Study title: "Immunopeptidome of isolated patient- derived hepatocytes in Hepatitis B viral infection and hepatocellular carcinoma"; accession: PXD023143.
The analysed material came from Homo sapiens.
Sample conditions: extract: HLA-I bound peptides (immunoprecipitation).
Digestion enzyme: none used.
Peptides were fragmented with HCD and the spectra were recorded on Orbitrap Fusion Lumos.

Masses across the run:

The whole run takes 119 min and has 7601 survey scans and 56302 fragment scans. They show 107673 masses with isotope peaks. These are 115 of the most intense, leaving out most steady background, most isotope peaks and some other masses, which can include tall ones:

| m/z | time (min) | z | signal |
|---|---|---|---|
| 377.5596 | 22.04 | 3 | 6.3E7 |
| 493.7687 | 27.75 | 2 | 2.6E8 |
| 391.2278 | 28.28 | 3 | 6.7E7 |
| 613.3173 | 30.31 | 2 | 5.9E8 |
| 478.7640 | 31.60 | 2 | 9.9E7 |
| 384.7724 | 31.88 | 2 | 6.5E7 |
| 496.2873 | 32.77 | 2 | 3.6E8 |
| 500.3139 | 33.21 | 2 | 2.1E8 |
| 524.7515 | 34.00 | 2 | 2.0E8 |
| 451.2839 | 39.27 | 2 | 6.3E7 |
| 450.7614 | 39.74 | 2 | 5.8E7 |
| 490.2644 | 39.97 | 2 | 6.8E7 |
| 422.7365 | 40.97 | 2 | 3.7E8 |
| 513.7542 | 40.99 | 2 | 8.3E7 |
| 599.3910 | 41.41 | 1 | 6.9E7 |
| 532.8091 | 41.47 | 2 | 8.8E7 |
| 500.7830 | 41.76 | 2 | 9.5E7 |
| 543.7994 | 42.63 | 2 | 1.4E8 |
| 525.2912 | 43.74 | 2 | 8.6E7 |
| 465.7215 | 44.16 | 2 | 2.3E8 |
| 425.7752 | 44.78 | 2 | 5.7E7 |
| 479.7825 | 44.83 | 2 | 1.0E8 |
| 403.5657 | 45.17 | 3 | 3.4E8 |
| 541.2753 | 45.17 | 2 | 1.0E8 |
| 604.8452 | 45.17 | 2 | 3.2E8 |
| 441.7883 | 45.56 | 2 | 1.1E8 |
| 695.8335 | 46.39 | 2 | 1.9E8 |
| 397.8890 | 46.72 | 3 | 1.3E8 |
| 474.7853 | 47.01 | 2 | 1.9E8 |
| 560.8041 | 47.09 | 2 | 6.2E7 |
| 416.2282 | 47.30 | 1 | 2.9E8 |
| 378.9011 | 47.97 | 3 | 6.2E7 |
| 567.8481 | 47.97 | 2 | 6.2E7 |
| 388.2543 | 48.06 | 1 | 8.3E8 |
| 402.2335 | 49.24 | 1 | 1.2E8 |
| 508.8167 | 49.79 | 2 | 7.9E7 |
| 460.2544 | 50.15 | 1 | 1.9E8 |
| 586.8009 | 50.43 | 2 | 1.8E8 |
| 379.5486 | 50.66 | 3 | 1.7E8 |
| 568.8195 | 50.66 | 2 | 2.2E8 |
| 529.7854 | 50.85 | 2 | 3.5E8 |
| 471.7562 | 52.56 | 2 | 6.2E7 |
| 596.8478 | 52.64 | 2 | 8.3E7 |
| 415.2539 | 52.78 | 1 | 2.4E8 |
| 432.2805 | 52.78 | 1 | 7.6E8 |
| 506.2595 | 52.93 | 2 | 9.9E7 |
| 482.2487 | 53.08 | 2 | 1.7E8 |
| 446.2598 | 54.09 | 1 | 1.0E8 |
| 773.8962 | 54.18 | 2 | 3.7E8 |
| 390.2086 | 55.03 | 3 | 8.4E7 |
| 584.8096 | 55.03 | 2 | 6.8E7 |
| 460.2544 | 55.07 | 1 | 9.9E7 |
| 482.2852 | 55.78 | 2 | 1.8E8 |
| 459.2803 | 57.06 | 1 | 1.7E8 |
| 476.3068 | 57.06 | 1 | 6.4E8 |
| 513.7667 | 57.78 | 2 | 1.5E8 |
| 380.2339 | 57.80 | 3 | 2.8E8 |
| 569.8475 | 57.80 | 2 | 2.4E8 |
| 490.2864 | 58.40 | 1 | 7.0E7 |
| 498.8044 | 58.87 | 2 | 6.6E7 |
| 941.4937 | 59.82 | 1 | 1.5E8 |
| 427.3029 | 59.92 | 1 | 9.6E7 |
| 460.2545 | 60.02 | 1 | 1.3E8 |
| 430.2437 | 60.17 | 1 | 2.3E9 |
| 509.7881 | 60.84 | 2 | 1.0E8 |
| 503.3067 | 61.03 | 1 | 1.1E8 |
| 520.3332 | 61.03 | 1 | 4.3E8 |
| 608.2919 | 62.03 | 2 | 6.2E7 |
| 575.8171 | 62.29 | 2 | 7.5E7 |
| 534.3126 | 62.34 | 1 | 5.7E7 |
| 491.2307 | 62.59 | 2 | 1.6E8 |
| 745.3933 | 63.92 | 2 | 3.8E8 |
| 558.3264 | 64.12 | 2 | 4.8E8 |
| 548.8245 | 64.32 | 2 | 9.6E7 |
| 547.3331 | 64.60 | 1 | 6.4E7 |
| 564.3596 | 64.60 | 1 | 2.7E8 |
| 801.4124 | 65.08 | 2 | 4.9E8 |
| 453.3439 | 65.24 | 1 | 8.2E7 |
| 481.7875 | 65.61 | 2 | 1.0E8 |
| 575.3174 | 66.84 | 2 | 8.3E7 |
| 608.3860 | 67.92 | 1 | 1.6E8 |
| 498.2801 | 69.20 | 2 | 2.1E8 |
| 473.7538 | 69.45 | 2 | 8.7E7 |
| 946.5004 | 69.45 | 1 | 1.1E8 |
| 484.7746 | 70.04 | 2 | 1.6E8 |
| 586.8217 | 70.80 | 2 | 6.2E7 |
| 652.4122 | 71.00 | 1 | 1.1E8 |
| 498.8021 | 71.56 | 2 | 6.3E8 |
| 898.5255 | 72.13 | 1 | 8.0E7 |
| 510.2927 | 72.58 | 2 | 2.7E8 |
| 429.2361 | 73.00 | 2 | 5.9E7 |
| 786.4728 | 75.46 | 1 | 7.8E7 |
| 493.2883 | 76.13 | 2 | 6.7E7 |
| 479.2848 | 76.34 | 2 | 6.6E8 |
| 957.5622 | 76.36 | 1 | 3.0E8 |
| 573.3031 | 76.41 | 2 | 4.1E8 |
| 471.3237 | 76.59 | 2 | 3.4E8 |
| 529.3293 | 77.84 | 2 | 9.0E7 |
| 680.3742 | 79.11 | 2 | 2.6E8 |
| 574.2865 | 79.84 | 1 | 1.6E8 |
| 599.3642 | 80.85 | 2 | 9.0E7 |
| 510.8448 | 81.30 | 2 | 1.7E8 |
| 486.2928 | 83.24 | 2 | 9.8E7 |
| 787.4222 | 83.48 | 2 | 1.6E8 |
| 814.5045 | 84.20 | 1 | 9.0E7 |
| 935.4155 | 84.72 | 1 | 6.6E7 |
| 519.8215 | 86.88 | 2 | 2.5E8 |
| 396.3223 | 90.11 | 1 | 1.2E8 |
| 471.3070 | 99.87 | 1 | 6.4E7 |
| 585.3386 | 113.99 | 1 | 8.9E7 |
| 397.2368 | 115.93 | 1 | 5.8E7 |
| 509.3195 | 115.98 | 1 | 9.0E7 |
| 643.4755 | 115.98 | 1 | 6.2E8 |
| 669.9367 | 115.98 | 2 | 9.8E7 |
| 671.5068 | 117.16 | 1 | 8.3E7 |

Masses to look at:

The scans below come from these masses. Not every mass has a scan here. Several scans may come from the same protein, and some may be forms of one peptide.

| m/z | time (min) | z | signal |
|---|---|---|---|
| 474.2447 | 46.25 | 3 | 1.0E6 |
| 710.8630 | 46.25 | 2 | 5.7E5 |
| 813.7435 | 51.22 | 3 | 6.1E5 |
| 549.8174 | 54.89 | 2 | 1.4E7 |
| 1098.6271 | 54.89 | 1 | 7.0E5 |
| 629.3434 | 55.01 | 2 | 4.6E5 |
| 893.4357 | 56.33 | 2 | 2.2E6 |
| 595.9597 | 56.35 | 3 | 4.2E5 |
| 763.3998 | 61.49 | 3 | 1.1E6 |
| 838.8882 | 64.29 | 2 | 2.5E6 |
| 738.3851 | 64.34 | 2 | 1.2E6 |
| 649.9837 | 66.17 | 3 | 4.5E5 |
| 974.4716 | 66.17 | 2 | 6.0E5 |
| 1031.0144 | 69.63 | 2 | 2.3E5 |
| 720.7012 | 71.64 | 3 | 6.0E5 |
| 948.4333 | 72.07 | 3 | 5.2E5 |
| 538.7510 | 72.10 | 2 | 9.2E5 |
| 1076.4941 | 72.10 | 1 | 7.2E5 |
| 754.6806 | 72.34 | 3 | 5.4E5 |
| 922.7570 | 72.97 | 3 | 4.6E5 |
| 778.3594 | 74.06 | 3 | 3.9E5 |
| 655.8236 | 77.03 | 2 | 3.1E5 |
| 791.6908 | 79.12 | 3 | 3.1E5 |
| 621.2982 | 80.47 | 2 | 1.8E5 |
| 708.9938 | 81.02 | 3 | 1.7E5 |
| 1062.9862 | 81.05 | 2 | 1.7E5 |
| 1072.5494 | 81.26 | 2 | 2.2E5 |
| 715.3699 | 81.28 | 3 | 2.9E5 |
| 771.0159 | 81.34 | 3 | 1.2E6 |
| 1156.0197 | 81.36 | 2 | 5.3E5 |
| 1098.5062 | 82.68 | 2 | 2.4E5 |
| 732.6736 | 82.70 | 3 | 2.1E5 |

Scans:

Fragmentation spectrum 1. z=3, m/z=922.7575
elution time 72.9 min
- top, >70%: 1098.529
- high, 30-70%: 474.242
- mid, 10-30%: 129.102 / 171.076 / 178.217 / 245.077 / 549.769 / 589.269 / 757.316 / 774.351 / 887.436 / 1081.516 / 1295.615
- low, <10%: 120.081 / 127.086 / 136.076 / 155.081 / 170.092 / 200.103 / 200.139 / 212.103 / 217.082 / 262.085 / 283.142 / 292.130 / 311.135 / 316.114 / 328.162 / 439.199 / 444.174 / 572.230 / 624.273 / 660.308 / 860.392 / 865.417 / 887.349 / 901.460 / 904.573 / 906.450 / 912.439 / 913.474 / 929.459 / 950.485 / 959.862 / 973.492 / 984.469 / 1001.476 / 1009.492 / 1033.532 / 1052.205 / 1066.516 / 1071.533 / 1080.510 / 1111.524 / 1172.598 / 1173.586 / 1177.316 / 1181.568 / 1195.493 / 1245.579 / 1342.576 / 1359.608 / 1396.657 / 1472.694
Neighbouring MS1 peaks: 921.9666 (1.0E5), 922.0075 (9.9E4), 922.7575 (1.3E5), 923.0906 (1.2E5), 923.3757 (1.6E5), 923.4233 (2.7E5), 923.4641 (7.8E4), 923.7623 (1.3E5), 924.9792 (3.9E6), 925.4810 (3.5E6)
ID: DEAQQNAFYQVLNM(ox)PNLNADQRNG
Certainty: confident
Could also be: n/a
Protein: Immunoglobulin G-binding protein A (spa, P38507, Staphylococcus aureus), a common contaminant
Peak identities: 474.24 y4, 589.27 y5, 660.31 y6, 774.35 y7, 887.44 y8, 1001.48 y9, 1098.53 y10, 549.77 y10^2+, 1359.61 y12, 1472.69 y13, 245.08 b2, 316.11 b3, 444.17 b4, 572.23 b5, 757.32 b7, 1195.49 b10, 1080.51 y10-H2O, 1181.57 y11-CH4SO, 1295.62 y12-CH4SO, 1342.58 y12-NH3, 887.35 b8-NH3, 217.08 a2, 200.10 int(AQ), 212.10 int(PN), 262.09 int(NM(ox)), 292.13 int(YQ), 328.16 int(AQQ), 439.20 int(FYQ), 120.08 imm. F, 136.08 imm. Y

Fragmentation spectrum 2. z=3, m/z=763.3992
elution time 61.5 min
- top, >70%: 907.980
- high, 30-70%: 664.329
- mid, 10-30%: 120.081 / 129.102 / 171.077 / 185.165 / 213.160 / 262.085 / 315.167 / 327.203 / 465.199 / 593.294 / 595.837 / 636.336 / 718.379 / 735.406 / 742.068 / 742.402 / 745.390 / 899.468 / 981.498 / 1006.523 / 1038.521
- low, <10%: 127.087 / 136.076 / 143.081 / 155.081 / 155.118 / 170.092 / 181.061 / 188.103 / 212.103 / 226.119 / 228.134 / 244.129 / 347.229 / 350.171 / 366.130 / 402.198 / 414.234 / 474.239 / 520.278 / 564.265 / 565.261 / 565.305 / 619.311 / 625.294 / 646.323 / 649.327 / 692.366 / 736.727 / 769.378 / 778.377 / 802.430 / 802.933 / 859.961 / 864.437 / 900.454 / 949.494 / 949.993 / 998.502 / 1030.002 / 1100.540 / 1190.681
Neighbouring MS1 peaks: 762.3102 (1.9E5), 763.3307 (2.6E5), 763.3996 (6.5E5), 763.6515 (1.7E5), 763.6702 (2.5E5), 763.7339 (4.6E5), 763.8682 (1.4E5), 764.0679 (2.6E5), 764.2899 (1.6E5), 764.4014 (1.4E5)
ID: VLNM(ox)PNLNADQRNGFIQSLK
Certainty: fairly confident
Could also be: n/a
Protein: Immunoglobulin G-binding protein A (spa, P38507, Staphylococcus aureus), a common contaminant
Peak identities: 347.23 y3, 595.84 y10^2+, 802.43 y14^2+, 907.98 y16^2+, 981.50 y17^2+, 1038.52 y18^2+, 213.16 b2, 327.20 b3, 474.24 b4, 129.10 y1-H2O, 899.47 y16-NH3^2+, 949.49 y17-CH4SO^2+, 1006.52 y18-CH4SO^2+, 1030.00 y18-NH3^2+, 185.17 a2, 742.07 parent-CH4SO^3+, 625.29 int(PNLNAD), 120.08 imm. F, 742.40 parent-CH4SO^3+ iso1, 802.93 y14^2+ iso1, 949.99 y17-CH4SO^2+ iso1

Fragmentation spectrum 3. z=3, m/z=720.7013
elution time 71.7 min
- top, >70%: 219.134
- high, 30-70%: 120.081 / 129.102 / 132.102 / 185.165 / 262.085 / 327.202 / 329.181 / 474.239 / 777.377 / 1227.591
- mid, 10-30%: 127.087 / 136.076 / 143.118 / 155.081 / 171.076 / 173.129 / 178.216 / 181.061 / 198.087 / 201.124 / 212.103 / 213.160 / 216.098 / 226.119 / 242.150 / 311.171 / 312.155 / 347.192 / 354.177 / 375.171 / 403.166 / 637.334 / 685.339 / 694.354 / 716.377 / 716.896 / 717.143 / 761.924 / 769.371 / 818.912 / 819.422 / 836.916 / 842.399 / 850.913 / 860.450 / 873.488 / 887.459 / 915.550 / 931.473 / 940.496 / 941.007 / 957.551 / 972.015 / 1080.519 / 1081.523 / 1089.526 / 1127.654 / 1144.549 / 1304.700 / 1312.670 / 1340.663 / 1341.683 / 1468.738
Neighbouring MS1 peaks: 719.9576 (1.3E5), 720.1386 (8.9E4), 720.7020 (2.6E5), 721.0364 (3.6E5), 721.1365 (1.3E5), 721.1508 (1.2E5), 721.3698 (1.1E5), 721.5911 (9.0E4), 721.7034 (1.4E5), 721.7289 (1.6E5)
Relative to scan 2, the neutral mass is about 128.09 Da lighter. Shared peaks include that scan's b2, b3 and b4. Shifted by that mass: scan 2's y3 to 219.13 (y2 here).
ID: VLNM(ox)PNLNADQRNGFIQSL
Certainty: confident
Could also be: n/a
Protein: Immunoglobulin G-binding protein A (spa, P38507, Staphylococcus aureus), a common contaminant
Peak identities: 132.10 y1, 219.13 y2, 347.19 y3, 213.16 b2, 327.20 b3, 474.24 b4, 685.34 b6, 777.38 b14^2+, 850.91 b15^2+, 201.12 y2-H2O, 329.18 y3-H2O, 1080.52 b10-H2O, 842.40 b15-NH3^2+, 185.17 a2, 375.17 int(LNM(ox)), 120.08 imm. F, 1081.52 b10-H2O iso1

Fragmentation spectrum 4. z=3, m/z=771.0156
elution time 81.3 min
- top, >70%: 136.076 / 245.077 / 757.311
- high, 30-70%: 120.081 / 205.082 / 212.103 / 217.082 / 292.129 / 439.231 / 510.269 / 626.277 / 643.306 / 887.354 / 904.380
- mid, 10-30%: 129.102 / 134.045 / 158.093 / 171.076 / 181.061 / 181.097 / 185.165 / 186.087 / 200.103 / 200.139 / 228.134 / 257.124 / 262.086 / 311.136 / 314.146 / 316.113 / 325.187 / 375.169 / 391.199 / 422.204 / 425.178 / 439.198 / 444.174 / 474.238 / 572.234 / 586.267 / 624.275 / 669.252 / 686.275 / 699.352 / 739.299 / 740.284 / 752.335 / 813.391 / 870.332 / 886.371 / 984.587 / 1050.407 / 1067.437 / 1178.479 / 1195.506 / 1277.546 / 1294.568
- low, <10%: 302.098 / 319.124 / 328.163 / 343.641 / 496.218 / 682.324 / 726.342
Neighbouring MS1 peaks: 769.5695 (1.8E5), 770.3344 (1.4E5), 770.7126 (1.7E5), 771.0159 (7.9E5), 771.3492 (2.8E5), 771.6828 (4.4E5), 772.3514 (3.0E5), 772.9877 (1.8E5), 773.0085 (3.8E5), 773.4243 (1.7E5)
Relative to scan 1, this peptide measures about 455.23 Da lighter. Shared peaks include scan 1's b2, b3, b4, b5, b7 and b10. Moved by the same mass: scan 1's y5 to 134.05 (y1 here), y6 to 205.08 (y2 here), y7 to 319.12 (y3 here), y10 to 643.31 (y6 here).
ID: DEAQQNAFYQVLNM(ox)PNLNAD
Certainty: confident
Could also be: n/a
Protein: Immunoglobulin G-binding protein A (spa, P38507, Staphylococcus aureus), a common contaminant
Peak identities: 134.05 y1, 205.08 y2, 319.12 y3, 643.31 y6, 245.08 b2, 316.11 b3, 444.17 b4, 572.23 b5, 686.28 b6, 757.31 b7, 904.38 b8, 1067.44 b9, 1195.51 b10, 1294.57 b11, 302.10 y3-NH3, 626.28 y6-NH3, 726.34 y7-CH4SO, 669.25 b6-NH3, 739.30 b7-H2O, 740.28 b7-NH3, 886.37 b8-H2O, 887.35 b8-NH3, 1050.41 b9-NH3, 1178.48 b10-NH3, 1277.55 b11-NH3, 217.08 a2, 158.09 int(NA-CO), 186.09 int(NA), 200.10 int(AQ), 200.14 int(QV-CO), 212.10 int(PN), 228.13 int(QV), 257.12 int(QQ), 262.09 int(NM(ox)), 292.13 int(YQ), 311.14 int(FY), 314.15 int(QNA), 325.19 int(PNL), 328.16 int(AQQ), 375.17 int(LNM(ox)), 391.20 int(YQV), 439.20 int(FYQ), 439.23 int(PNLN), 474.24 int(VLNM(ox)), 496.22 int(NAFY), 510.27 int(PNLNA), 120.08 imm. F, 136.08 imm. Y

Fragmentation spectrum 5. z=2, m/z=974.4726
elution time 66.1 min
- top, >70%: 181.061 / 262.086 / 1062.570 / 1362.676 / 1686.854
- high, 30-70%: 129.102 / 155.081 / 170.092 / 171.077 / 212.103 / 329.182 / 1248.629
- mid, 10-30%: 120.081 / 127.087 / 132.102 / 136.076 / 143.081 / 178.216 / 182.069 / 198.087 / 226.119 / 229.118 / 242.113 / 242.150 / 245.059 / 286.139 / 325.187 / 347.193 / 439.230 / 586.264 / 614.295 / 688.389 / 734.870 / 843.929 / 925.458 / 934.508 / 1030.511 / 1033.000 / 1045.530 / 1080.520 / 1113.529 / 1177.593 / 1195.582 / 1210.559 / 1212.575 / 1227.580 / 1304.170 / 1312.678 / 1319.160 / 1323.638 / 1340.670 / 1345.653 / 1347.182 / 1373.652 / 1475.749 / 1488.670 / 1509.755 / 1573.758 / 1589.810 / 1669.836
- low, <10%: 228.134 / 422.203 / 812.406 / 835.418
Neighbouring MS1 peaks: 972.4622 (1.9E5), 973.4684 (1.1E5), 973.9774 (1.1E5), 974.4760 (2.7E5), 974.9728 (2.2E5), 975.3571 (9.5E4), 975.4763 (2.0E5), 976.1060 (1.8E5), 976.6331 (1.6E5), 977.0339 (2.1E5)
Relative to scan 3, the neutral mass is about 212.15 Da lighter. The peaks in common include that scan's y1 and y3. Shifted by that mass: scan 3's b4 to 262.09 (b2 here).
ID: NM(ox)PNLNADQRNGFIQSL
Certainty: confident
Could also be: n/a
Protein: Immunoglobulin G-binding protein A (spa, P38507, Staphylococcus aureus), a common contaminant
Peak identities: 132.10 y1, 347.19 y3, 934.51 y8, 1062.57 y9, 1177.59 y10, 1248.63 y11, 1362.68 y12, 1475.75 y13, 1589.81 y14, 1686.85 y15, 843.93 y15^2+, 262.09 b2, 586.26 b5, 1488.67 b13, 329.18 y3-H2O, 1345.65 y12-NH3, 1669.84 y15-NH3, 835.42 y15-NH3^2+, 198.09 b2-CH4SO, 245.06 b2-NH3, 212.10 int(PN), 228.13 int(NL), 242.15 int(IQ), 325.19 int(PNL), 439.23 int(PNLN), 120.08 imm. F

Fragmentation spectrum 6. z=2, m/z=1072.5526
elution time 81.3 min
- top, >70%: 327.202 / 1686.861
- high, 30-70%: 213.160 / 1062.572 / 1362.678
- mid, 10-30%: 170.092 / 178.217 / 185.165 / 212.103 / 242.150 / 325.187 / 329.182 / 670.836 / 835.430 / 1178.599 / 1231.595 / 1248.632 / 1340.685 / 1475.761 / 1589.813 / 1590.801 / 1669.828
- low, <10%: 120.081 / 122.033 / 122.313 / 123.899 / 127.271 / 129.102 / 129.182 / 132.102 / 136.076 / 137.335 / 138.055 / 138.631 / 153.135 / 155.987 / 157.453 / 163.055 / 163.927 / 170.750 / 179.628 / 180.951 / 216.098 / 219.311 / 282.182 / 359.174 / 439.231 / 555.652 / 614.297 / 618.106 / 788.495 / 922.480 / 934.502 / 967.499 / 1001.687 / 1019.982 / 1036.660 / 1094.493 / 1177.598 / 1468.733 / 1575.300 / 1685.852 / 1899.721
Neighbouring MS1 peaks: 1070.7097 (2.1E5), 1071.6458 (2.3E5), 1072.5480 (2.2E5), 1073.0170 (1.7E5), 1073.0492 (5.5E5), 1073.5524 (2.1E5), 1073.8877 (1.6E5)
Relative to scan 3, this peptide measures about 15.99 Da lighter. Shared peaks include scan 3's b2, b3 and y1.
ID: VLNMPNLNADQRNGFIQSL
Certainty: confident
Could also be: n/a
Protein: Immunoglobulin G-binding protein A (spa, P38507, Staphylococcus aureus), a common contaminant
Peak identities: 132.10 y1, 1062.57 y9, 1177.60 y10, 1248.63 y11, 1362.68 y12, 1475.76 y13, 1589.81 y14, 1686.86 y15, 213.16 b2, 327.20 b3, 967.50 b9, 329.18 y3-H2O, 1669.83 y15-NH3, 185.17 a2, 212.10 int(PN), 216.10 int(QS), 242.15 int(IQ), 325.19 int(PNL), 359.17 int(LNM), 439.23 int(PNLN), 120.08 imm. F, 1178.60 y10 iso1

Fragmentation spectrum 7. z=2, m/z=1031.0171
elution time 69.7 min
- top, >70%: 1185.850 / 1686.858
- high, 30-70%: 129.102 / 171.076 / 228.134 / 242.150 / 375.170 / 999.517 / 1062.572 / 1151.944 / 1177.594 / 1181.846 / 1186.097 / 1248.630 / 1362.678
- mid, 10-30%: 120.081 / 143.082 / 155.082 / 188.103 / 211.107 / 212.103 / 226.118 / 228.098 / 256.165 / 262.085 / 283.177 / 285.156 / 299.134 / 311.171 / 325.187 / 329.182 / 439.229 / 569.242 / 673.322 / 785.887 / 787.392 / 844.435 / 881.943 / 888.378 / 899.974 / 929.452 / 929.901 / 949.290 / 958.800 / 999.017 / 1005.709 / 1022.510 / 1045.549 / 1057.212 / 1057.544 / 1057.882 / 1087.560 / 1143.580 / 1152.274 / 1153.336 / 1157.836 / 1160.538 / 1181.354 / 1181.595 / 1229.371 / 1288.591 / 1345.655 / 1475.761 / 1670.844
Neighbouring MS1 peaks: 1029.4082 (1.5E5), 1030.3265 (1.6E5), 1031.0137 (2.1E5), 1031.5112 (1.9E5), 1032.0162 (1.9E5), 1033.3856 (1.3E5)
Compared with scan 5, the neutral mass is about 113.09 Da heavier. Recurring here: that scan's y9, y10, y11, y12, y13 and y15. Shifted by that mass: scan 5's b2 to 375.17 (b3 here).
ID: LNM(ox)PNLNADQRNGFIQSL
Certainty: fairly confident
Could also be: n/a
Protein: Immunoglobulin G-binding protein A (spa, P38507, Staphylococcus aureus), a common contaminant
Peak identities: 1062.57 y9, 1177.59 y10, 1248.63 y11, 1362.68 y12, 1475.76 y13, 1686.86 y15, 228.13 b2, 375.17 b3, 329.18 y3-H2O, 1045.55 y9-NH3, 1345.66 y12-NH3, 673.32 y12-NH3^2+, 211.11 b2-NH3, 311.17 b3-CH4SO, 569.24 b5-NH3, 999.02 parent-CH4SO^2+, 1022.51 parent-NH3^2+, 325.19 int(PNL), 439.23 int(PNLN), 120.08 imm. F, 999.52 parent-CH4SO^2+ iso1

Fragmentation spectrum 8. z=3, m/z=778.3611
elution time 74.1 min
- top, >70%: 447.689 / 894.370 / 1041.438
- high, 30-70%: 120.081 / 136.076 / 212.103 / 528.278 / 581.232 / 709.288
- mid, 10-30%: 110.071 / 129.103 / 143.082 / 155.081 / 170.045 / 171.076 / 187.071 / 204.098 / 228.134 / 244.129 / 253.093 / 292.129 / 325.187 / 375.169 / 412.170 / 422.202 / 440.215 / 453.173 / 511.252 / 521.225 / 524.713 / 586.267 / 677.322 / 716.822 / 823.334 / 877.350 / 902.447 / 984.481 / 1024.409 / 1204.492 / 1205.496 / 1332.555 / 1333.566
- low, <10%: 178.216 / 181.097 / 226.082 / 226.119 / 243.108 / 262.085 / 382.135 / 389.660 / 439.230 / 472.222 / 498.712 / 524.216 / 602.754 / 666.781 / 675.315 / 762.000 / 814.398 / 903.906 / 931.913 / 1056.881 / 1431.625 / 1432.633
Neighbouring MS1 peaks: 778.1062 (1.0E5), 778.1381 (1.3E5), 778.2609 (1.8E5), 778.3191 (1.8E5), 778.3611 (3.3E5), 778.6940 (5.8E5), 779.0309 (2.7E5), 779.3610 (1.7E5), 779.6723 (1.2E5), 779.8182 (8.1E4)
ID: HDEAQQNAFYQVLNM(ox)PNLNA
Certainty: confident
Could also be: n/a
Protein: Immunoglobulin G-binding protein A (spa, P38507, Staphylococcus aureus), a common contaminant
Peak identities: 204.10 y2, 528.28 y5, 675.32 y6, 902.45 y8, 253.09 b2, 382.14 b3, 453.17 b4, 581.23 b5, 709.29 b6, 823.33 b7, 412.17 b7^2+, 894.37 b8, 447.69 b8^2+, 1041.44 b9, 521.23 b9^2+, 1204.49 b10, 602.75 b10^2+, 1332.56 b11, 666.78 b11^2+, 1431.63 b12, 187.07 y2-NH3, 511.25 y5-NH3, 984.48 y9-NH3, 877.35 b8-NH3, 1024.41 b9-NH3, 212.10 int(PN), 228.13 int(QV), 243.11 int(QN), 262.09 int(NM(ox)), 292.13 int(YQ), 325.19 int(PNL), 375.17 int(LNM(ox)), 439.23 int(PNLN), 472.22 int(LNM(ox)P), 110.07 imm. H, 120.08 imm. F, 136.08 imm. Y, 1205.50 b10 iso1, 1333.57 b11 iso1, 1432.63 b12 iso1

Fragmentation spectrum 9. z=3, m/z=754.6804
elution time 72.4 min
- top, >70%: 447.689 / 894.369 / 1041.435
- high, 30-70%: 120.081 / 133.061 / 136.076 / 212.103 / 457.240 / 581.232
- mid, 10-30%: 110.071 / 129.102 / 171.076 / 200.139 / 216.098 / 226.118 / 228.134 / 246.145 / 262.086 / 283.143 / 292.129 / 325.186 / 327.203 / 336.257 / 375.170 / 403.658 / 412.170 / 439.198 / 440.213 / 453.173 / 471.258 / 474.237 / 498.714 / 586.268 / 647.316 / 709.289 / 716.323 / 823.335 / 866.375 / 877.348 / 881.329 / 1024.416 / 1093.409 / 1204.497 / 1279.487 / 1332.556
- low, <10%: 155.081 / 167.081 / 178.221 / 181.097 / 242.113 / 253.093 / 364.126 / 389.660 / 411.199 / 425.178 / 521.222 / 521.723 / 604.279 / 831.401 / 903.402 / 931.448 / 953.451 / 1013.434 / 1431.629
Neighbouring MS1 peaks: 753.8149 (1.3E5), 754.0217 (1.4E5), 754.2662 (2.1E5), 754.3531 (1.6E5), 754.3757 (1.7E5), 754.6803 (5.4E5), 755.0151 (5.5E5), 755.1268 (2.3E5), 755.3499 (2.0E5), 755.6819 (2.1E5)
Against scan 8, this peptide measures about 71.04 Da lighter. Recurring here: that scan's b7^2+, b8, b8^2+, b9, b9^2+, b10, b11 and b12. Moved by the same mass: that scan's y2 to 133.06 (y1 here), y5 to 457.24 (y4 here), y6 to 604.28 (y5 here), y8 to 831.40 (y7 here).
ID: HDEAQQNAFYQVLNM(ox)PNLN
Certainty: confident
Could also be: n/a
Protein: Immunoglobulin G-binding protein A (spa, P38507, Staphylococcus aureus), a common contaminant
Peak identities: 133.06 y1, 246.15 y2, 457.24 y4, 604.28 y5, 831.40 y7, 253.09 b2, 453.17 b4, 581.23 b5, 709.29 b6, 823.34 b7, 412.17 b7^2+, 894.37 b8, 447.69 b8^2+, 1041.44 b9, 521.22 b9^2+, 1204.50 b10, 1332.56 b11, 1431.63 b12, 716.32 b12^2+, 903.40 b15^2+, 228.13 y2-H2O, 440.21 y4-NH3, 364.13 b3-H2O, 403.66 b7-NH3^2+, 877.35 b8-NH3, 1024.42 b9-NH3, 425.18 a4, 866.38 a8, 212.10 int(PN), 262.09 int(NM(ox)), 292.13 int(YQ), 325.19 int(PNL), 327.20 int(VLN), 375.17 int(LNM(ox)), 439.20 int(FYQ), 474.24 int(VLNM(ox)), 110.07 imm. H, 120.08 imm. F, 136.08 imm. Y, 521.72 b9^2+ iso1

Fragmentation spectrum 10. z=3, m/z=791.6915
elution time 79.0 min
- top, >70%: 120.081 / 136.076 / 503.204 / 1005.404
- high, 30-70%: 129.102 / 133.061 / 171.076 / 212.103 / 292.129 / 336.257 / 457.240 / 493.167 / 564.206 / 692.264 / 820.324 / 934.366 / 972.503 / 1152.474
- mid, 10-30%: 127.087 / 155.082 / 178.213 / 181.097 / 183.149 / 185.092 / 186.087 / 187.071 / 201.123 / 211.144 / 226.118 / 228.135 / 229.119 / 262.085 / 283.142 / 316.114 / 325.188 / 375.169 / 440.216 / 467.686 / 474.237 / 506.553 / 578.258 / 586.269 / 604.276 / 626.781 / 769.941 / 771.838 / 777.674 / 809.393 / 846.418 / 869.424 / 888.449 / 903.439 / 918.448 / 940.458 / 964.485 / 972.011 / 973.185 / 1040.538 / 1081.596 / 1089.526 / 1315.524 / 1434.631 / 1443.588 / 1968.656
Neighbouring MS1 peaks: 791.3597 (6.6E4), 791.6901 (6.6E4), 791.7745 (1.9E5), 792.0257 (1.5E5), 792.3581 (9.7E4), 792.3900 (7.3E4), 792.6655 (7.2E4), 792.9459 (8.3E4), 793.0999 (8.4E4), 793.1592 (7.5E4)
Relative to scan 9, the neutral mass is about 111.03 Da heavier. Shared peaks include that scan's y1, y4 and y5. Shifted by that mass, divided by the ion's charge: scan 9's b4 to 564.21 (b5 here), b5 to 692.26 (b6 here), b6 to 820.32 (b7 here), b7 to 934.37 (b8 here), b7^2+ to 467.69 (b8^2+ here).
ID: (pyro)-QHDEAQQNAFYQVLNM(ox)PNLN
Certainty: confident
Could also be: n/a
Protein: Immunoglobulin G-binding protein A (spa, P38507, Staphylococcus aureus), a common contaminant
Peak identities: 133.06 y1, 457.24 y4, 604.28 y5, 493.17 b4, 564.21 b5, 692.26 b6, 820.32 b7, 934.37 b8, 467.69 b8^2+, 1005.40 b9, 503.20 b9^2+, 1152.47 b10, 1315.52 b11, 1443.59 b12, 771.84 b13^2+, 228.14 y2-H2O, 229.12 y2-NH3, 440.22 y4-NH3, 186.09 int(NA), 212.10 int(PN), 262.09 int(NM(ox)), 292.13 int(YQ), 316.11 int(DEA), 325.19 int(PNL), 375.17 int(LNM(ox)), 474.24 int(VLNM(ox)), 120.08 imm. F, 136.08 imm. Y

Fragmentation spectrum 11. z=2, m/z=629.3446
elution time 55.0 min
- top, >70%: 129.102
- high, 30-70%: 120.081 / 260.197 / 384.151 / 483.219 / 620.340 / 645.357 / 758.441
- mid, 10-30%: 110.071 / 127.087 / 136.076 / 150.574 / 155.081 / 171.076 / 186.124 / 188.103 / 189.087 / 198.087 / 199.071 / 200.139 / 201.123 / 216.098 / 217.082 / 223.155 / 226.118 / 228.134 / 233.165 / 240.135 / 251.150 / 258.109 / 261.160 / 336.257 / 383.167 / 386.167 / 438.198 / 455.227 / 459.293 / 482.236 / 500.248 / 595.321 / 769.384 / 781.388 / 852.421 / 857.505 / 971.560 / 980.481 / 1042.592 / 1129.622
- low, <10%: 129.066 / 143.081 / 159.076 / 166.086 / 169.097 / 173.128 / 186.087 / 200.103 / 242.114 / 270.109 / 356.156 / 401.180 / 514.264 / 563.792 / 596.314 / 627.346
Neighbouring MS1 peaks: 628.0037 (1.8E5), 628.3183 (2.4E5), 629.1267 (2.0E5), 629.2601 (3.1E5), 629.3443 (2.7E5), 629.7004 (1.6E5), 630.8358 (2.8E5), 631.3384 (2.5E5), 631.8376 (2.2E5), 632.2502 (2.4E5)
ID: QSANVLGEAQKL
Certainty: confident
Could also be: n/a
Protein: Immunoglobulin G-binding protein A (spa, P38507, Staphylococcus aureus), a common contaminant
Peak identities: 260.20 y2, 459.29 y4, 645.36 y6, 758.44 y7, 857.51 y8, 971.56 y9, 1042.59 y10, 1129.62 y11, 216.10 b2, 401.18 b4, 500.25 b5, 563.79 b11^2+, 627.35 y6-H2O, 198.09 b2-H2O, 199.07 b2-NH3, 270.11 b3-NH3, 383.17 b4-H2O, 384.15 b4-NH3, 482.24 b5-H2O, 483.22 b5-NH3, 595.32 b6-H2O, 781.39 b8-H2O, 852.42 b9-H2O, 980.48 b10-H2O, 188.10 a2, 620.34 parent-H2O^2+, 159.08 int(SA), 186.09 int(AN), 200.10 int(AQ), 258.11 int(GEA), 386.17 int(GEAQ)

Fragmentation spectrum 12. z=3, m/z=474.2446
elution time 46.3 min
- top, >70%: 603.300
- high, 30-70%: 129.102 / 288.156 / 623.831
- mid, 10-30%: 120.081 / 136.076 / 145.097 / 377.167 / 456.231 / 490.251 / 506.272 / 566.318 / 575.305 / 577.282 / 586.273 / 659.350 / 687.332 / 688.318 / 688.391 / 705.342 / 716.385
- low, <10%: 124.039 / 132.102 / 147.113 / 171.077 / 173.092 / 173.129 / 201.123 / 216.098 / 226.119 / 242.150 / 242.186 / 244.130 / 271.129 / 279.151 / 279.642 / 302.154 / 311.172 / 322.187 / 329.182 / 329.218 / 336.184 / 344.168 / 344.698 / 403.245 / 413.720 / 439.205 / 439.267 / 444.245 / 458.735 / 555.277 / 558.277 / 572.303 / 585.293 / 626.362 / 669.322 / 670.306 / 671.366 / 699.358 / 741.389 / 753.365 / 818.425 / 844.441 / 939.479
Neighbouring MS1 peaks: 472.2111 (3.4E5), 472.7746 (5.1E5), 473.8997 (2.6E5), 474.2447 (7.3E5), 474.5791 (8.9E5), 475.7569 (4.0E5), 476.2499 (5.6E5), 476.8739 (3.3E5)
ID: QRNGFIQSLKDD
Certainty: confident
Could also be: n/a
Protein: Immunoglobulin G-binding protein A (spa, P38507, Staphylococcus aureus), a common contaminant
Peak identities: 377.17 y3, 490.25 y4, 577.28 y5, 705.34 y6, 818.43 y7, 456.23 b4, 603.30 b5, 302.15 b5^2+, 716.39 b6, 844.44 b7, 687.33 y6-H2O, 688.32 y6-NH3, 344.17 y6-H2O^2+, 439.21 b4-NH3, 585.29 b5-H2O, 586.27 b5-NH3, 699.36 b6-NH3, 413.72 b7-H2O^2+, 575.31 a5, 688.39 a6, 173.13 int(SL-CO), 201.12 int(SL), 216.10 int(QS), 242.15 int(IQ), 242.19 int(LK), 244.13 int(KD), 311.17 int(IQS-H2O), 329.18 int(IQS), 329.22 int(SLK), 444.25 int(SLKD), 120.08 imm. F

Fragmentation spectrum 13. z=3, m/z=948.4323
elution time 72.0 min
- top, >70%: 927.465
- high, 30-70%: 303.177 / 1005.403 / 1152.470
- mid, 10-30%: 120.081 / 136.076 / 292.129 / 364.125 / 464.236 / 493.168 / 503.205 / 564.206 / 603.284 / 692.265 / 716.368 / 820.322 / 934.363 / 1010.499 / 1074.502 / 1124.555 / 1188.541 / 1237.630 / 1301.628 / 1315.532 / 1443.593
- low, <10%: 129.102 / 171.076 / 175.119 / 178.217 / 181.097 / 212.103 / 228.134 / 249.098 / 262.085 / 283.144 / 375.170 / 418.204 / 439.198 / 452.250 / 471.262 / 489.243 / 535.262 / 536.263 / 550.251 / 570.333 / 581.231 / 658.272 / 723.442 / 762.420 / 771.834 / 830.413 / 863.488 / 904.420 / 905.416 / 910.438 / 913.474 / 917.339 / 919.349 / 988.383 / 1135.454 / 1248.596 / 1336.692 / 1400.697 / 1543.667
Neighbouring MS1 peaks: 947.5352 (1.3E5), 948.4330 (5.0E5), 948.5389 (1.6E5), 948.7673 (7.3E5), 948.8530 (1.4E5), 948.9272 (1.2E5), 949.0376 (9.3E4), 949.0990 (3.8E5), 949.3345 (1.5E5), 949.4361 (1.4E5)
Against scan 10, the neutral mass is about 470.22 Da heavier. The peaks in common include scan 10's b7, b8, b9, b9^2+, b10, b11, b12 and b13^2+. Moved by the same mass: that scan's y1 to 603.28 (y5 here), y4 to 927.47 (y8 here), y5 to 1074.50 (y9 here).
ID: (pyro)-QHDEAQQNAFYQVLNM(ox)PNLNADQR
Certainty: confident
Could also be: n/a
Protein: Immunoglobulin G-binding protein A (spa, P38507, Staphylococcus aureus), a common contaminant
Peak identities: 175.12 y1, 303.18 y2, 418.20 y3, 489.24 y4, 603.28 y5, 716.37 y6, 830.41 y7, 927.47 y8, 464.24 y8^2+, 1074.50 y9, 1188.54 y10, 1301.63 y11, 1400.70 y12, 249.10 b2, 364.13 b3, 493.17 b4, 564.21 b5, 692.27 b6, 820.32 b7, 934.36 b8, 1005.40 b9, 503.21 b9^2+, 1152.47 b10, 1315.53 b11, 658.27 b11^2+, 1443.59 b12, 771.83 b13^2+, 910.44 y8-NH3, 1010.50 y9-CH4SO, 1237.63 y11-CH4SO, 1336.69 y12-CH4SO, 917.34 b8-NH3, 988.38 b9-NH3, 1135.45 b10-NH3, 212.10 int(PN), 228.13 int(QV), 262.09 int(NM(ox)), 292.13 int(YQ), 375.17 int(LNM(ox)), 439.20 int(FYQ), 120.08 imm. F, 136.08 imm. Y

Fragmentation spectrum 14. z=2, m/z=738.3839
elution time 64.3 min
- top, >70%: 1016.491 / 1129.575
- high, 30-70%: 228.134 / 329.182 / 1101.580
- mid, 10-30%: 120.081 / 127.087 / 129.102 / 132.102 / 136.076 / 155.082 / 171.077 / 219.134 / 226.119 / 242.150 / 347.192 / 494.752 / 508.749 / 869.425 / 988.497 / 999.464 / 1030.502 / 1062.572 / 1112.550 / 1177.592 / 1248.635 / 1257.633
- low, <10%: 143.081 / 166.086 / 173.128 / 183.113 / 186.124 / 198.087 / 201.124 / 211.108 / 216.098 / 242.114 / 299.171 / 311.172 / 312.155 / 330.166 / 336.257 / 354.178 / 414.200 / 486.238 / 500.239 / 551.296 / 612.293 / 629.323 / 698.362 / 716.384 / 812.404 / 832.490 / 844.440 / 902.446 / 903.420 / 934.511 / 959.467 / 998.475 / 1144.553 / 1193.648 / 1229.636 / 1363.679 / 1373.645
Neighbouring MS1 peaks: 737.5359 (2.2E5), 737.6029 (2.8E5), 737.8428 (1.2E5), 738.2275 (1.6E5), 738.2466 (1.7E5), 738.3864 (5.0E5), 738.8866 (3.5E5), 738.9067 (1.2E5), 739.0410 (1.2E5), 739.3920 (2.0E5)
Compared with scan 6, this peptide measures about 668.34 Da lighter. Recurring here: scan 6's y1, y9, y10 and y11.
ID: LNADQRNGFIQSL
Certainty: confident
Could also be: n/a
Protein: Immunoglobulin G-binding protein A (spa, P38507, Staphylococcus aureus), a common contaminant
Peak identities: 132.10 y1, 219.13 y2, 347.19 y3, 934.51 y8, 1062.57 y9, 1177.59 y10, 1248.64 y11, 228.13 b2, 299.17 b3, 414.20 b4, 698.36 b6, 812.40 b7, 869.43 b8, 1016.49 b9, 508.75 b9^2+, 1129.58 b10, 1257.63 b11, 629.32 b11^2+, 201.12 y2-H2O, 329.18 y3-H2O, 330.17 y3-NH3, 211.11 b2-NH3, 998.48 b9-H2O, 999.46 b9-NH3, 500.24 b9-NH3^2+, 1112.55 b10-NH3, 988.50 a9, 1101.58 a10, 1229.64 a11, 198.09 int(QS-H2O), 216.10 int(QS), 242.15 int(IQ), 120.08 imm. F

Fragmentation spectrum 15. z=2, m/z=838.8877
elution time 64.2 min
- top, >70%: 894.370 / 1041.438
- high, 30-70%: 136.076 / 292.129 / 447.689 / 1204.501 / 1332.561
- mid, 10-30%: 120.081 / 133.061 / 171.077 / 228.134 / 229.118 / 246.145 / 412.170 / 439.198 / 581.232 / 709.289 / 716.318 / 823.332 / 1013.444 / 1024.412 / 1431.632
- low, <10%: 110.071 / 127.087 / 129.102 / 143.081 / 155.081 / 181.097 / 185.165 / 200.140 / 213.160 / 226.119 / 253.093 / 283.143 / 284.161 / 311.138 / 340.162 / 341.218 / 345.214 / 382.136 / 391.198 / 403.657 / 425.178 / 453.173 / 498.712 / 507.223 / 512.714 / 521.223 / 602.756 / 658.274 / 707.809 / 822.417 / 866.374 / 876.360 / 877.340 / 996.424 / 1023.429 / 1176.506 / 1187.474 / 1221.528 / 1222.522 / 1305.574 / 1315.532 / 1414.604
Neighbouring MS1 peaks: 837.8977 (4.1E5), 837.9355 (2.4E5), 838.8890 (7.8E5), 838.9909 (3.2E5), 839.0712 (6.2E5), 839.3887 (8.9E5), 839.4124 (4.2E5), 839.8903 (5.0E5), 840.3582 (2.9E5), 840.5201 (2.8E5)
Compared with scan 9, this peptide measures about 585.26 Da lighter. Shared peaks include that scan's b9, b9^2+, b10, b11, b12, b12^2+, y1 and y2.
ID: HDEAQQNAFYQVLN
Certainty: confident
Could also be: n/a
Protein: Immunoglobulin G-binding protein A (spa, P38507, Staphylococcus aureus), a common contaminant
Peak identities: 133.06 y1, 246.15 y2, 345.21 y3, 253.09 b2, 382.14 b3, 453.17 b4, 581.23 b5, 709.29 b6, 823.33 b7, 412.17 b7^2+, 894.37 b8, 447.69 b8^2+, 1041.44 b9, 521.22 b9^2+, 1204.50 b10, 602.76 b10^2+, 1332.56 b11, 1431.63 b12, 716.32 b12^2+, 228.13 y2-H2O, 229.12 y2-NH3, 403.66 b7-NH3^2+, 876.36 b8-H2O, 877.34 b8-NH3, 1023.43 b9-H2O, 1024.41 b9-NH3, 512.71 b9-NH3^2+, 1187.47 b10-NH3, 1315.53 b11-NH3, 658.27 b11-NH3^2+, 1414.60 b12-NH3, 707.81 b12-NH3^2+, 425.18 a4, 866.37 a8, 1013.44 a9, 1176.51 a10, 185.17 int(VL-CO), 213.16 int(VL), 283.14 int(FY-CO), 292.13 int(YQ), 311.14 int(FY), 341.22 int(QVL), 391.20 int(YQV), 439.20 int(FYQ), 110.07 imm. H, 120.08 imm. F, 136.08 imm. Y

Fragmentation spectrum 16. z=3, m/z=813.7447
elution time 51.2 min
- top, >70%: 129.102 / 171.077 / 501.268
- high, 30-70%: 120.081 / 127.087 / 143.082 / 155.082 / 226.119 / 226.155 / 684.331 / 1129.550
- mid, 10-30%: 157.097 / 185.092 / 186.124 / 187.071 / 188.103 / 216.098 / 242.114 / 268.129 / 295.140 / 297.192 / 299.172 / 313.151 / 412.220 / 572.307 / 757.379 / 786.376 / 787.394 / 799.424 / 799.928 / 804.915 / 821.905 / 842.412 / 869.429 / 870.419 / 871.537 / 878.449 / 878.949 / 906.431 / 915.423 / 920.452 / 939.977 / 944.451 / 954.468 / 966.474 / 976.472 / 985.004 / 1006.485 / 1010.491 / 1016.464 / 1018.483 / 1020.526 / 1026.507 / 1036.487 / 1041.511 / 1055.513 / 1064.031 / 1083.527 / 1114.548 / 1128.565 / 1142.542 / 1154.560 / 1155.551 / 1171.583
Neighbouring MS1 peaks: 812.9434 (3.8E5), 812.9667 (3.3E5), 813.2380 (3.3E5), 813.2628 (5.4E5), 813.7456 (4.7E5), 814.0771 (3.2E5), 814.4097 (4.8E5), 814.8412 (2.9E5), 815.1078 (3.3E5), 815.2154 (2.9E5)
ID: PSQSANVLGEAQKLNDSQAPKADA
Certainty: confident
Could also be: n/a
Protein: Immunoglobulin G-binding protein A (spa, P38507, Staphylococcus aureus), a common contaminant
Peak identities: 501.27 y5, 572.31 y6, 787.39 y8, 1016.46 y10, 1129.55 y11, 821.91 y16^2+, 878.45 y17^2+, 985.00 y19^2+, 1020.53 y20^2+, 1064.03 y21^2+, 1171.58 y23^2+, 185.09 b2, 313.15 b3, 684.33 b7, 187.07 y2-H2O, 295.14 b3-H2O, 157.10 a2, 297.19 int(APK), 412.22 int(PKAD), 878.95 y17^2+ iso1

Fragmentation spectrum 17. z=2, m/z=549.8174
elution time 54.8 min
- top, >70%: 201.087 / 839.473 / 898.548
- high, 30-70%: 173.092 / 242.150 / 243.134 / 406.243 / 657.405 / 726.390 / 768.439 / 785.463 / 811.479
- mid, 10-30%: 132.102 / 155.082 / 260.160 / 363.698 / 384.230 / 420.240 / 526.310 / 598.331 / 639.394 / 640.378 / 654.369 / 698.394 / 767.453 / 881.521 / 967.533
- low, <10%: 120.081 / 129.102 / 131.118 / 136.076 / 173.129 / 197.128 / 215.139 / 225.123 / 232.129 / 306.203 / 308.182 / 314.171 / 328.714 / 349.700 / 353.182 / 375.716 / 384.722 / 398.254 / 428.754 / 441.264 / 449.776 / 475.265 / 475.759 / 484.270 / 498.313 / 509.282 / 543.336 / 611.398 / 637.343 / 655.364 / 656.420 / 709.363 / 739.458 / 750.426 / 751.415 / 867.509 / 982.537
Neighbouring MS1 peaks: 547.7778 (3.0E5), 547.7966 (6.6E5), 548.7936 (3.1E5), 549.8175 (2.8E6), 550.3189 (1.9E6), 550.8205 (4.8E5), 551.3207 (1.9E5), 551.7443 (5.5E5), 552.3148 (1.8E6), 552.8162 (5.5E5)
ID: AELQRQLQL
Certainty: fairly confident
Could also be: n/a
Protein: Cingulin-like protein 1 (CGNL1, Q0VF96)
Peak identities: 132.10 y1, 260.16 y2, 657.41 y5, 785.46 y6, 898.55 y7, 449.78 y7^2+, 201.09 b2, 314.17 b3, 598.33 b5, 726.39 b6, 363.70 b6^2+, 839.47 b7, 420.24 b7^2+, 967.53 b8, 484.27 b8^2+, 242.15 y2-H2O, 243.13 y2-NH3, 640.38 y5-NH3, 768.44 y6-NH3, 384.72 y6-NH3^2+, 881.52 y7-NH3, 441.26 y7-NH3^2+, 709.36 b6-NH3, 475.27 b8-H2O^2+, 475.76 b8-NH3^2+, 173.09 a2, 698.39 a6, 811.48 a7, 398.25 int(LQR), 526.31 int(LQRQ)

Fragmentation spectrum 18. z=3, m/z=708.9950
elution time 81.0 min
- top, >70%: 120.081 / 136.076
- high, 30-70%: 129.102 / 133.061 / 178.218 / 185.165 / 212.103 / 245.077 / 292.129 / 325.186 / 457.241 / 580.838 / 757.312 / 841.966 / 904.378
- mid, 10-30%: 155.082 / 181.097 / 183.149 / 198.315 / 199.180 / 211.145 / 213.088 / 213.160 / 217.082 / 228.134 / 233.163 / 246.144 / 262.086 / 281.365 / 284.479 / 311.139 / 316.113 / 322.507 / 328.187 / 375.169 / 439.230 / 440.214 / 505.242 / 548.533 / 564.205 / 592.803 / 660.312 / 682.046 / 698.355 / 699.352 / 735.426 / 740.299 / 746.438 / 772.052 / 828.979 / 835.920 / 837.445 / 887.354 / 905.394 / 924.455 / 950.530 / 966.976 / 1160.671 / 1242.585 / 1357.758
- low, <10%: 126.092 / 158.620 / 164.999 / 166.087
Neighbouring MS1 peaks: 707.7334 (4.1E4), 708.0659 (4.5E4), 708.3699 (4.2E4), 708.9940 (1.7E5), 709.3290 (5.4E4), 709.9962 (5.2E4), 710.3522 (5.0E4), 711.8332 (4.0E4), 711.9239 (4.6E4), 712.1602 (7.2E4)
Against scan 9, this peptide measures about 137.06 Da lighter. Shared peaks include scan 9's y1, y2 and y4. Moved by the same mass: scan 9's b4 to 316.11 (b3 here), b8 to 757.31 (b7 here), b9 to 904.38 (b8 here).
ID: DEAQQNAFYQVLNM(ox)PNLN
Certainty: fairly confident
Could also be: n/a
Protein: Immunoglobulin G-binding protein A (spa, P38507, Staphylococcus aureus), a common contaminant
Peak identities: 133.06 y1, 246.14 y2, 457.24 y4, 245.08 b2, 316.11 b3, 757.31 b7, 904.38 b8, 228.13 y2-H2O, 439.23 y4-H2O, 440.21 y4-NH3, 887.35 b8-NH3, 217.08 a2, 325.19 int(PNL), 375.17 int(LNM(ox)), 120.08 imm. F, 136.08 imm. Y

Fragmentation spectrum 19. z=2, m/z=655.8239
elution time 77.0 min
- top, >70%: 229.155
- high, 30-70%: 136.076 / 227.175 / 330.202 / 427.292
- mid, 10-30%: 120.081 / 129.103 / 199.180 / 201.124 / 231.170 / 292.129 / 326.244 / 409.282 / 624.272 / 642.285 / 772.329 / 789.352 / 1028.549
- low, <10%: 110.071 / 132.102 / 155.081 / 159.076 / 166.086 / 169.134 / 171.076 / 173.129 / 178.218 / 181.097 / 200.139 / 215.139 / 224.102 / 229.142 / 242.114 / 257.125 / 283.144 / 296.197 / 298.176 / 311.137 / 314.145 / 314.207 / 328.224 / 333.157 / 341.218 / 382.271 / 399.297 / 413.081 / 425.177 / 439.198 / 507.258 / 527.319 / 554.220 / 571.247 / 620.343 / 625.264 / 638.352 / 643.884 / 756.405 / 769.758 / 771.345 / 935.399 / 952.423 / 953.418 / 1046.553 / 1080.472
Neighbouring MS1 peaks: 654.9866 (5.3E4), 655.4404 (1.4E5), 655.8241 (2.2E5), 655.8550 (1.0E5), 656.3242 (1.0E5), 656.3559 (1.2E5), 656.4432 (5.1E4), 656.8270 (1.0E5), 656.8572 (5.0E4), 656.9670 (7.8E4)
ID: EAQQNAFYQVL
Certainty: confident
Could also be: n/a
Protein: Immunoglobulin G-binding protein A (spa, P38507, Staphylococcus aureus), a common contaminant
Peak identities: 132.10 y1, 231.17 y2, 571.25 b5, 642.29 b6, 789.35 b7, 952.42 b8, 1080.47 b9, 341.22 y3-H2O, 311.14 b3-H2O, 439.20 b4-H2O, 554.22 b5-NH3, 624.27 b6-H2O, 771.35 b7-H2O, 772.33 b7-NH3, 314.15 int(QNA), 333.16 int(NAF), 120.08 imm. F, 136.08 imm. Y, 953.42 b8 iso1

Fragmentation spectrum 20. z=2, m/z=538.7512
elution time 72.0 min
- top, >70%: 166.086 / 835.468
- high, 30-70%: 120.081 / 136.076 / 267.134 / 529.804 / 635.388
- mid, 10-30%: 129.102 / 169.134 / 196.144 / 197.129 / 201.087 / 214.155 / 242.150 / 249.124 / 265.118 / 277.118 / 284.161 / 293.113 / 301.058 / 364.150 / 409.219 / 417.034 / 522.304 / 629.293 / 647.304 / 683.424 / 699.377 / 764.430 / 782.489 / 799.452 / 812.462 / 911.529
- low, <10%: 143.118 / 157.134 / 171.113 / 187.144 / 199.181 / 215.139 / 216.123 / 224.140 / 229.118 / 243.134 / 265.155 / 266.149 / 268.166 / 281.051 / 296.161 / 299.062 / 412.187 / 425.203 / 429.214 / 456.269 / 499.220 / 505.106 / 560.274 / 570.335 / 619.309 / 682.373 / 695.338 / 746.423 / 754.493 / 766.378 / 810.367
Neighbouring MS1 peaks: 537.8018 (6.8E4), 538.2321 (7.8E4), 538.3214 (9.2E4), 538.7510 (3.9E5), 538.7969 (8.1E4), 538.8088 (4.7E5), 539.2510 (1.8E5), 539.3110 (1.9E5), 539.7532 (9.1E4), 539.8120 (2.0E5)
ID: YEAPVSYTF
Certainty: confident
Could also be: n/a
Protein: Cingulin-like protein 1 (CGNL1, Q0VF96)
Peak identities: 166.09 y1, 267.13 y2, 293.11 b2, 364.15 b3, 560.27 b5, 647.30 b6, 810.37 b7, 249.12 y2-H2O, 412.19 y3-H2O, 499.22 y4-H2O, 695.34 y6-H2O, 766.38 y7-H2O, 629.29 b6-H2O, 265.12 a2, 619.31 a6, 266.15 int(PVS-H2O), 268.17 int(APV), 284.16 int(PVS), 120.08 imm. F, 136.08 imm. Y

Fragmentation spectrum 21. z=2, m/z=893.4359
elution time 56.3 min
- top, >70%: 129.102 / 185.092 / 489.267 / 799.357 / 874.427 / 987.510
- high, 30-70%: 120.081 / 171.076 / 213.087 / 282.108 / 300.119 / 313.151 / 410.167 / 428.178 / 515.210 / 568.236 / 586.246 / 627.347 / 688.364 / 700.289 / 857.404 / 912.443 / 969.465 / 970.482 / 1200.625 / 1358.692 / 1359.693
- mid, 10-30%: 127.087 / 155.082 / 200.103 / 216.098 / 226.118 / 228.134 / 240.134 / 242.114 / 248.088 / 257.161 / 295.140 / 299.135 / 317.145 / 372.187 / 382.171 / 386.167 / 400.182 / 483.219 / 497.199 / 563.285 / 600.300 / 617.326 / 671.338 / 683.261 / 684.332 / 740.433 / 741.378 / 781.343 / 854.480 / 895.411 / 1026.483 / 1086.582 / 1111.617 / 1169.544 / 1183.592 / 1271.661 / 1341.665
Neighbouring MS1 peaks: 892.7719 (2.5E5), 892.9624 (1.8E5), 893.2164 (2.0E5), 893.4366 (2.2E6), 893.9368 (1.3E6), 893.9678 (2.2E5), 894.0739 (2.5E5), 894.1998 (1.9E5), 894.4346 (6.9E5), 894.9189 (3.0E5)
ID: DPSQSANVLGEAQKLND
Certainty: confident
Could also be: n/a
Protein: Immunoglobulin G-binding protein A (spa, P38507, Staphylococcus aureus), a common contaminant
Peak identities: 248.09 y2, 489.27 y4, 617.33 y5, 688.36 y6, 874.43 y8, 987.51 y9, 1086.58 y10, 1200.63 y11, 1271.66 y12, 1358.69 y13, 213.09 b2, 300.12 b3, 428.18 b4, 515.21 b5, 586.25 b6, 700.29 b7, 799.36 b8, 912.44 b9, 969.47 b10, 1169.54 b12, 600.30 y5-NH3, 671.34 y6-NH3, 857.40 y8-NH3, 970.48 y9-NH3, 1183.59 y11-NH3, 1341.67 y13-NH3, 282.11 b3-H2O, 410.17 b4-H2O, 497.20 b5-H2O, 568.24 b6-H2O, 683.26 b7-NH3, 781.34 b8-H2O, 895.41 b9-NH3, 185.09 a2, 400.18 a4, 200.10 int(AQ), 216.10 int(SQ), 228.13 int(LN), 257.16 int(QK), 295.14 int(PSQ-H2O), 313.15 int(PSQ), 372.19 int(SANV), 386.17 int(GEAQ), 1359.69 y13 iso1

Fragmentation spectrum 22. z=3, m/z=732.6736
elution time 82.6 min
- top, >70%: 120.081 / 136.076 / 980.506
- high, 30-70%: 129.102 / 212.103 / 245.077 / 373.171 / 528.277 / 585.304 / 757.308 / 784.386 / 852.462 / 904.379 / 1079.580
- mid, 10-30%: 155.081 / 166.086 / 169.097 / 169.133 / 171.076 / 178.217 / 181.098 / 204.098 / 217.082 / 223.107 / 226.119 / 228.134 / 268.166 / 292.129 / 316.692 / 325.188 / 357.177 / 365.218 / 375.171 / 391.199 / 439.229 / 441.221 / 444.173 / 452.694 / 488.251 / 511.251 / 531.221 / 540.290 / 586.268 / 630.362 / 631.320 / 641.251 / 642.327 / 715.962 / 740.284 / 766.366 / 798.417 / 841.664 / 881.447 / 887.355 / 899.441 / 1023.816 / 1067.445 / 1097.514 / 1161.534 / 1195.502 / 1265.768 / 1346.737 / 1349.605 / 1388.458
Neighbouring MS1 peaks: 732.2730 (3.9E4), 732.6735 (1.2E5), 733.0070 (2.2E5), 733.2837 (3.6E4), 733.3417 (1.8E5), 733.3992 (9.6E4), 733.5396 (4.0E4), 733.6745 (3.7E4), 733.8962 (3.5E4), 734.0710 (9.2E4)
Compared with scan 18, this peptide measures about 71.04 Da heavier. Shared peaks include that scan's b2, b7 and b8. Shifted by that mass: scan 18's y1 to 204.10 (y2 here), y4 to 528.28 (y5 here).
ID: DEAQQNAFYQVLNM(ox)PNLNA
Certainty: fairly confident
Could also be: n/a
Protein: Immunoglobulin G-binding protein A (spa, P38507, Staphylococcus aureus), a common contaminant
Peak identities: 204.10 y2, 528.28 y5, 245.08 b2, 444.17 b4, 757.31 b7, 904.38 b8, 1067.45 b9, 1195.50 b10, 511.25 y5-NH3, 740.28 b7-NH3, 887.36 b8-NH3, 217.08 a2, 325.19 int(PNL), 375.17 int(LNM(ox)), 391.20 int(YQV), 439.23 int(PNLN), 120.08 imm. F, 136.08 imm. Y

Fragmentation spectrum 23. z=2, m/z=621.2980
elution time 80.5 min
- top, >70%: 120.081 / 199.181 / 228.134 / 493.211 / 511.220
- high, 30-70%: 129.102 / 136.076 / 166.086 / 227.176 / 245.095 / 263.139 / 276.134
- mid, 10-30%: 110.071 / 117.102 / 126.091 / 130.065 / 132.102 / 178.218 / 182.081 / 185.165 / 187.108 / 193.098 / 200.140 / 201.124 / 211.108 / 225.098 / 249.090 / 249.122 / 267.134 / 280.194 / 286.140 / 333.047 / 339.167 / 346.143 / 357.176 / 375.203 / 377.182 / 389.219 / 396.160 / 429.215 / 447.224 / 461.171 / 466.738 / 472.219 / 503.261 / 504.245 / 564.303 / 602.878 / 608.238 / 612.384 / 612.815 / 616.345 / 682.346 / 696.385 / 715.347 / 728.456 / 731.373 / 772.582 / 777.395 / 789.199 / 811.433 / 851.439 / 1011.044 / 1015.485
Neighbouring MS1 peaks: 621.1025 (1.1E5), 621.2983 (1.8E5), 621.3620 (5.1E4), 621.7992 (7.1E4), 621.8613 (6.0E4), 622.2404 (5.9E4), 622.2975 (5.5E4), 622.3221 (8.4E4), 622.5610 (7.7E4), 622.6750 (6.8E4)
ID: VQFQIDPM(ox)TF
Certainty: confident
Could also be: n/a
Protein: 3'-5' exoribonuclease HELZ2 (HELZ2, Q9BYK8)
Peak identities: 166.09 y1, 267.13 y2, 511.22 y4, 228.13 b2, 375.20 b3, 503.26 b4, 616.35 b5, 731.37 b6, 249.12 y2-H2O, 396.16 y3-H2O, 447.22 y4-CH4SO, 493.21 y4-H2O, 608.24 y5-H2O, 211.11 b2-NH3, 200.14 a2, 346.14 int(PM(ox)T), 357.18 int(QID), 389.22 int(FQI), 461.17 int(DPM(ox)T), 504.25 int(FQID), 120.08 imm. F

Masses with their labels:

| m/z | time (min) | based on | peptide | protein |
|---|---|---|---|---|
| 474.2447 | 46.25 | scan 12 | QRNGFIQSLKDD | spa of Staphylococcus aureus, a contaminant |
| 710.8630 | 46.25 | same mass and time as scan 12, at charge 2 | QRNGFIQSLKDD | spa of Staphylococcus aureus, a contaminant |
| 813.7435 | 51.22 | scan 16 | PSQSANVLGEAQKLNDSQAPKADA | spa of Staphylococcus aureus, a contaminant |
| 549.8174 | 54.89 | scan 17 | AELQRQLQL | CGNL1 |
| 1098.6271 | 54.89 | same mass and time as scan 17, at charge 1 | AELQRQLQL | CGNL1 |
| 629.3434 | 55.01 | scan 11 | QSANVLGEAQKL | spa of Staphylococcus aureus, a contaminant |
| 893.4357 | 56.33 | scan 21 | DPSQSANVLGEAQKLND | spa of Staphylococcus aureus, a contaminant |
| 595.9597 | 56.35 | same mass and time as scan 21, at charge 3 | DPSQSANVLGEAQKLND | spa of Staphylococcus aureus, a contaminant |
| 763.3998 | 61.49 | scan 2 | VLNM(ox)PNLNADQRNGFIQSLK | spa of Staphylococcus aureus, a contaminant |
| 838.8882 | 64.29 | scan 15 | HDEAQQNAFYQVLN | spa of Staphylococcus aureus, a contaminant |
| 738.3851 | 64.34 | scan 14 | LNADQRNGFIQSL | spa of Staphylococcus aureus, a contaminant |
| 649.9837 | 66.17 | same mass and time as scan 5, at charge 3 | NM(ox)PNLNADQRNGFIQSL | spa of Staphylococcus aureus, a contaminant |
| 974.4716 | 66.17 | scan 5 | NM(ox)PNLNADQRNGFIQSL | spa of Staphylococcus aureus, a contaminant |
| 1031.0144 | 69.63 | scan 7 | LNM(ox)PNLNADQRNGFIQSL | spa of Staphylococcus aureus, a contaminant |
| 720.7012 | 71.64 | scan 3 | VLNM(ox)PNLNADQRNGFIQSL | spa of Staphylococcus aureus, a contaminant |
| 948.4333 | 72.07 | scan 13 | (pyro)-QHDEAQQNAFYQVLNM(ox)PNLNADQR | spa of Staphylococcus aureus, a contaminant |
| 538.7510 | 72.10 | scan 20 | YEAPVSYTF | CGNL1 |
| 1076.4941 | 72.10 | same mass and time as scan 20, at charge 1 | YEAPVSYTF | CGNL1 |
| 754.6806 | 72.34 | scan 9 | HDEAQQNAFYQVLNM(ox)PNLN | spa of Staphylococcus aureus, a contaminant |
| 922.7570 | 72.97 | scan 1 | DEAQQNAFYQVLNM(ox)PNLNADQRNG | spa of Staphylococcus aureus, a contaminant |
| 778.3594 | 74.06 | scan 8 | HDEAQQNAFYQVLNM(ox)PNLNA | spa of Staphylococcus aureus, a contaminant |
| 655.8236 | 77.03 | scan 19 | EAQQNAFYQVL | spa of Staphylococcus aureus, a contaminant |
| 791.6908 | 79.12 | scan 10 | (pyro)-QHDEAQQNAFYQVLNM(ox)PNLN | spa of Staphylococcus aureus, a contaminant |
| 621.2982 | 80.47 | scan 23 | VQFQIDPM(ox)TF | HELZ2 |
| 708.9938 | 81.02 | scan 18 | DEAQQNAFYQVLNM(ox)PNLN | spa of Staphylococcus aureus, a contaminant |
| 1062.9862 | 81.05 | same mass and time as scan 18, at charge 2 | DEAQQNAFYQVLNM(ox)PNLN | spa of Staphylococcus aureus, a contaminant |
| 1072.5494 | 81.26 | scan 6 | VLNMPNLNADQRNGFIQSL | spa of Staphylococcus aureus, a contaminant |
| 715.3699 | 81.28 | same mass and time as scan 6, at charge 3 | VLNMPNLNADQRNGFIQSL | spa of Staphylococcus aureus, a contaminant |
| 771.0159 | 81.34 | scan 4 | DEAQQNAFYQVLNM(ox)PNLNAD | spa of Staphylococcus aureus, a contaminant |
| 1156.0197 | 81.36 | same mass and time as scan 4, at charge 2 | DEAQQNAFYQVLNM(ox)PNLNAD | spa of Staphylococcus aureus, a contaminant |
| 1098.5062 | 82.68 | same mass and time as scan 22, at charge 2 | DEAQQNAFYQVLNM(ox)PNLNA | spa of Staphylococcus aureus, a contaminant |
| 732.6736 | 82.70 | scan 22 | DEAQQNAFYQVLNM(ox)PNLNA | spa of Staphylococcus aureus, a contaminant |

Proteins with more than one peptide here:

- Scans 1, 2, 3, 4, 5, 6, 7, 8, 9, 10, 11, 12, 13, 14, 15, 16, 18, 19, 21 and 22: 19 peptides of Immunoglobulin G-binding protein A (spa, P38507, Staphylococcus aureus), a common contaminant. These scans cover residues 38-95 of its 508 residues.
- Scans 17 and 20: 2 peptides of Cingulin-like protein 1 (CGNL1, Q0VF96). These scans cover residues 624-632 and 1284-1292 of its 1302 residues.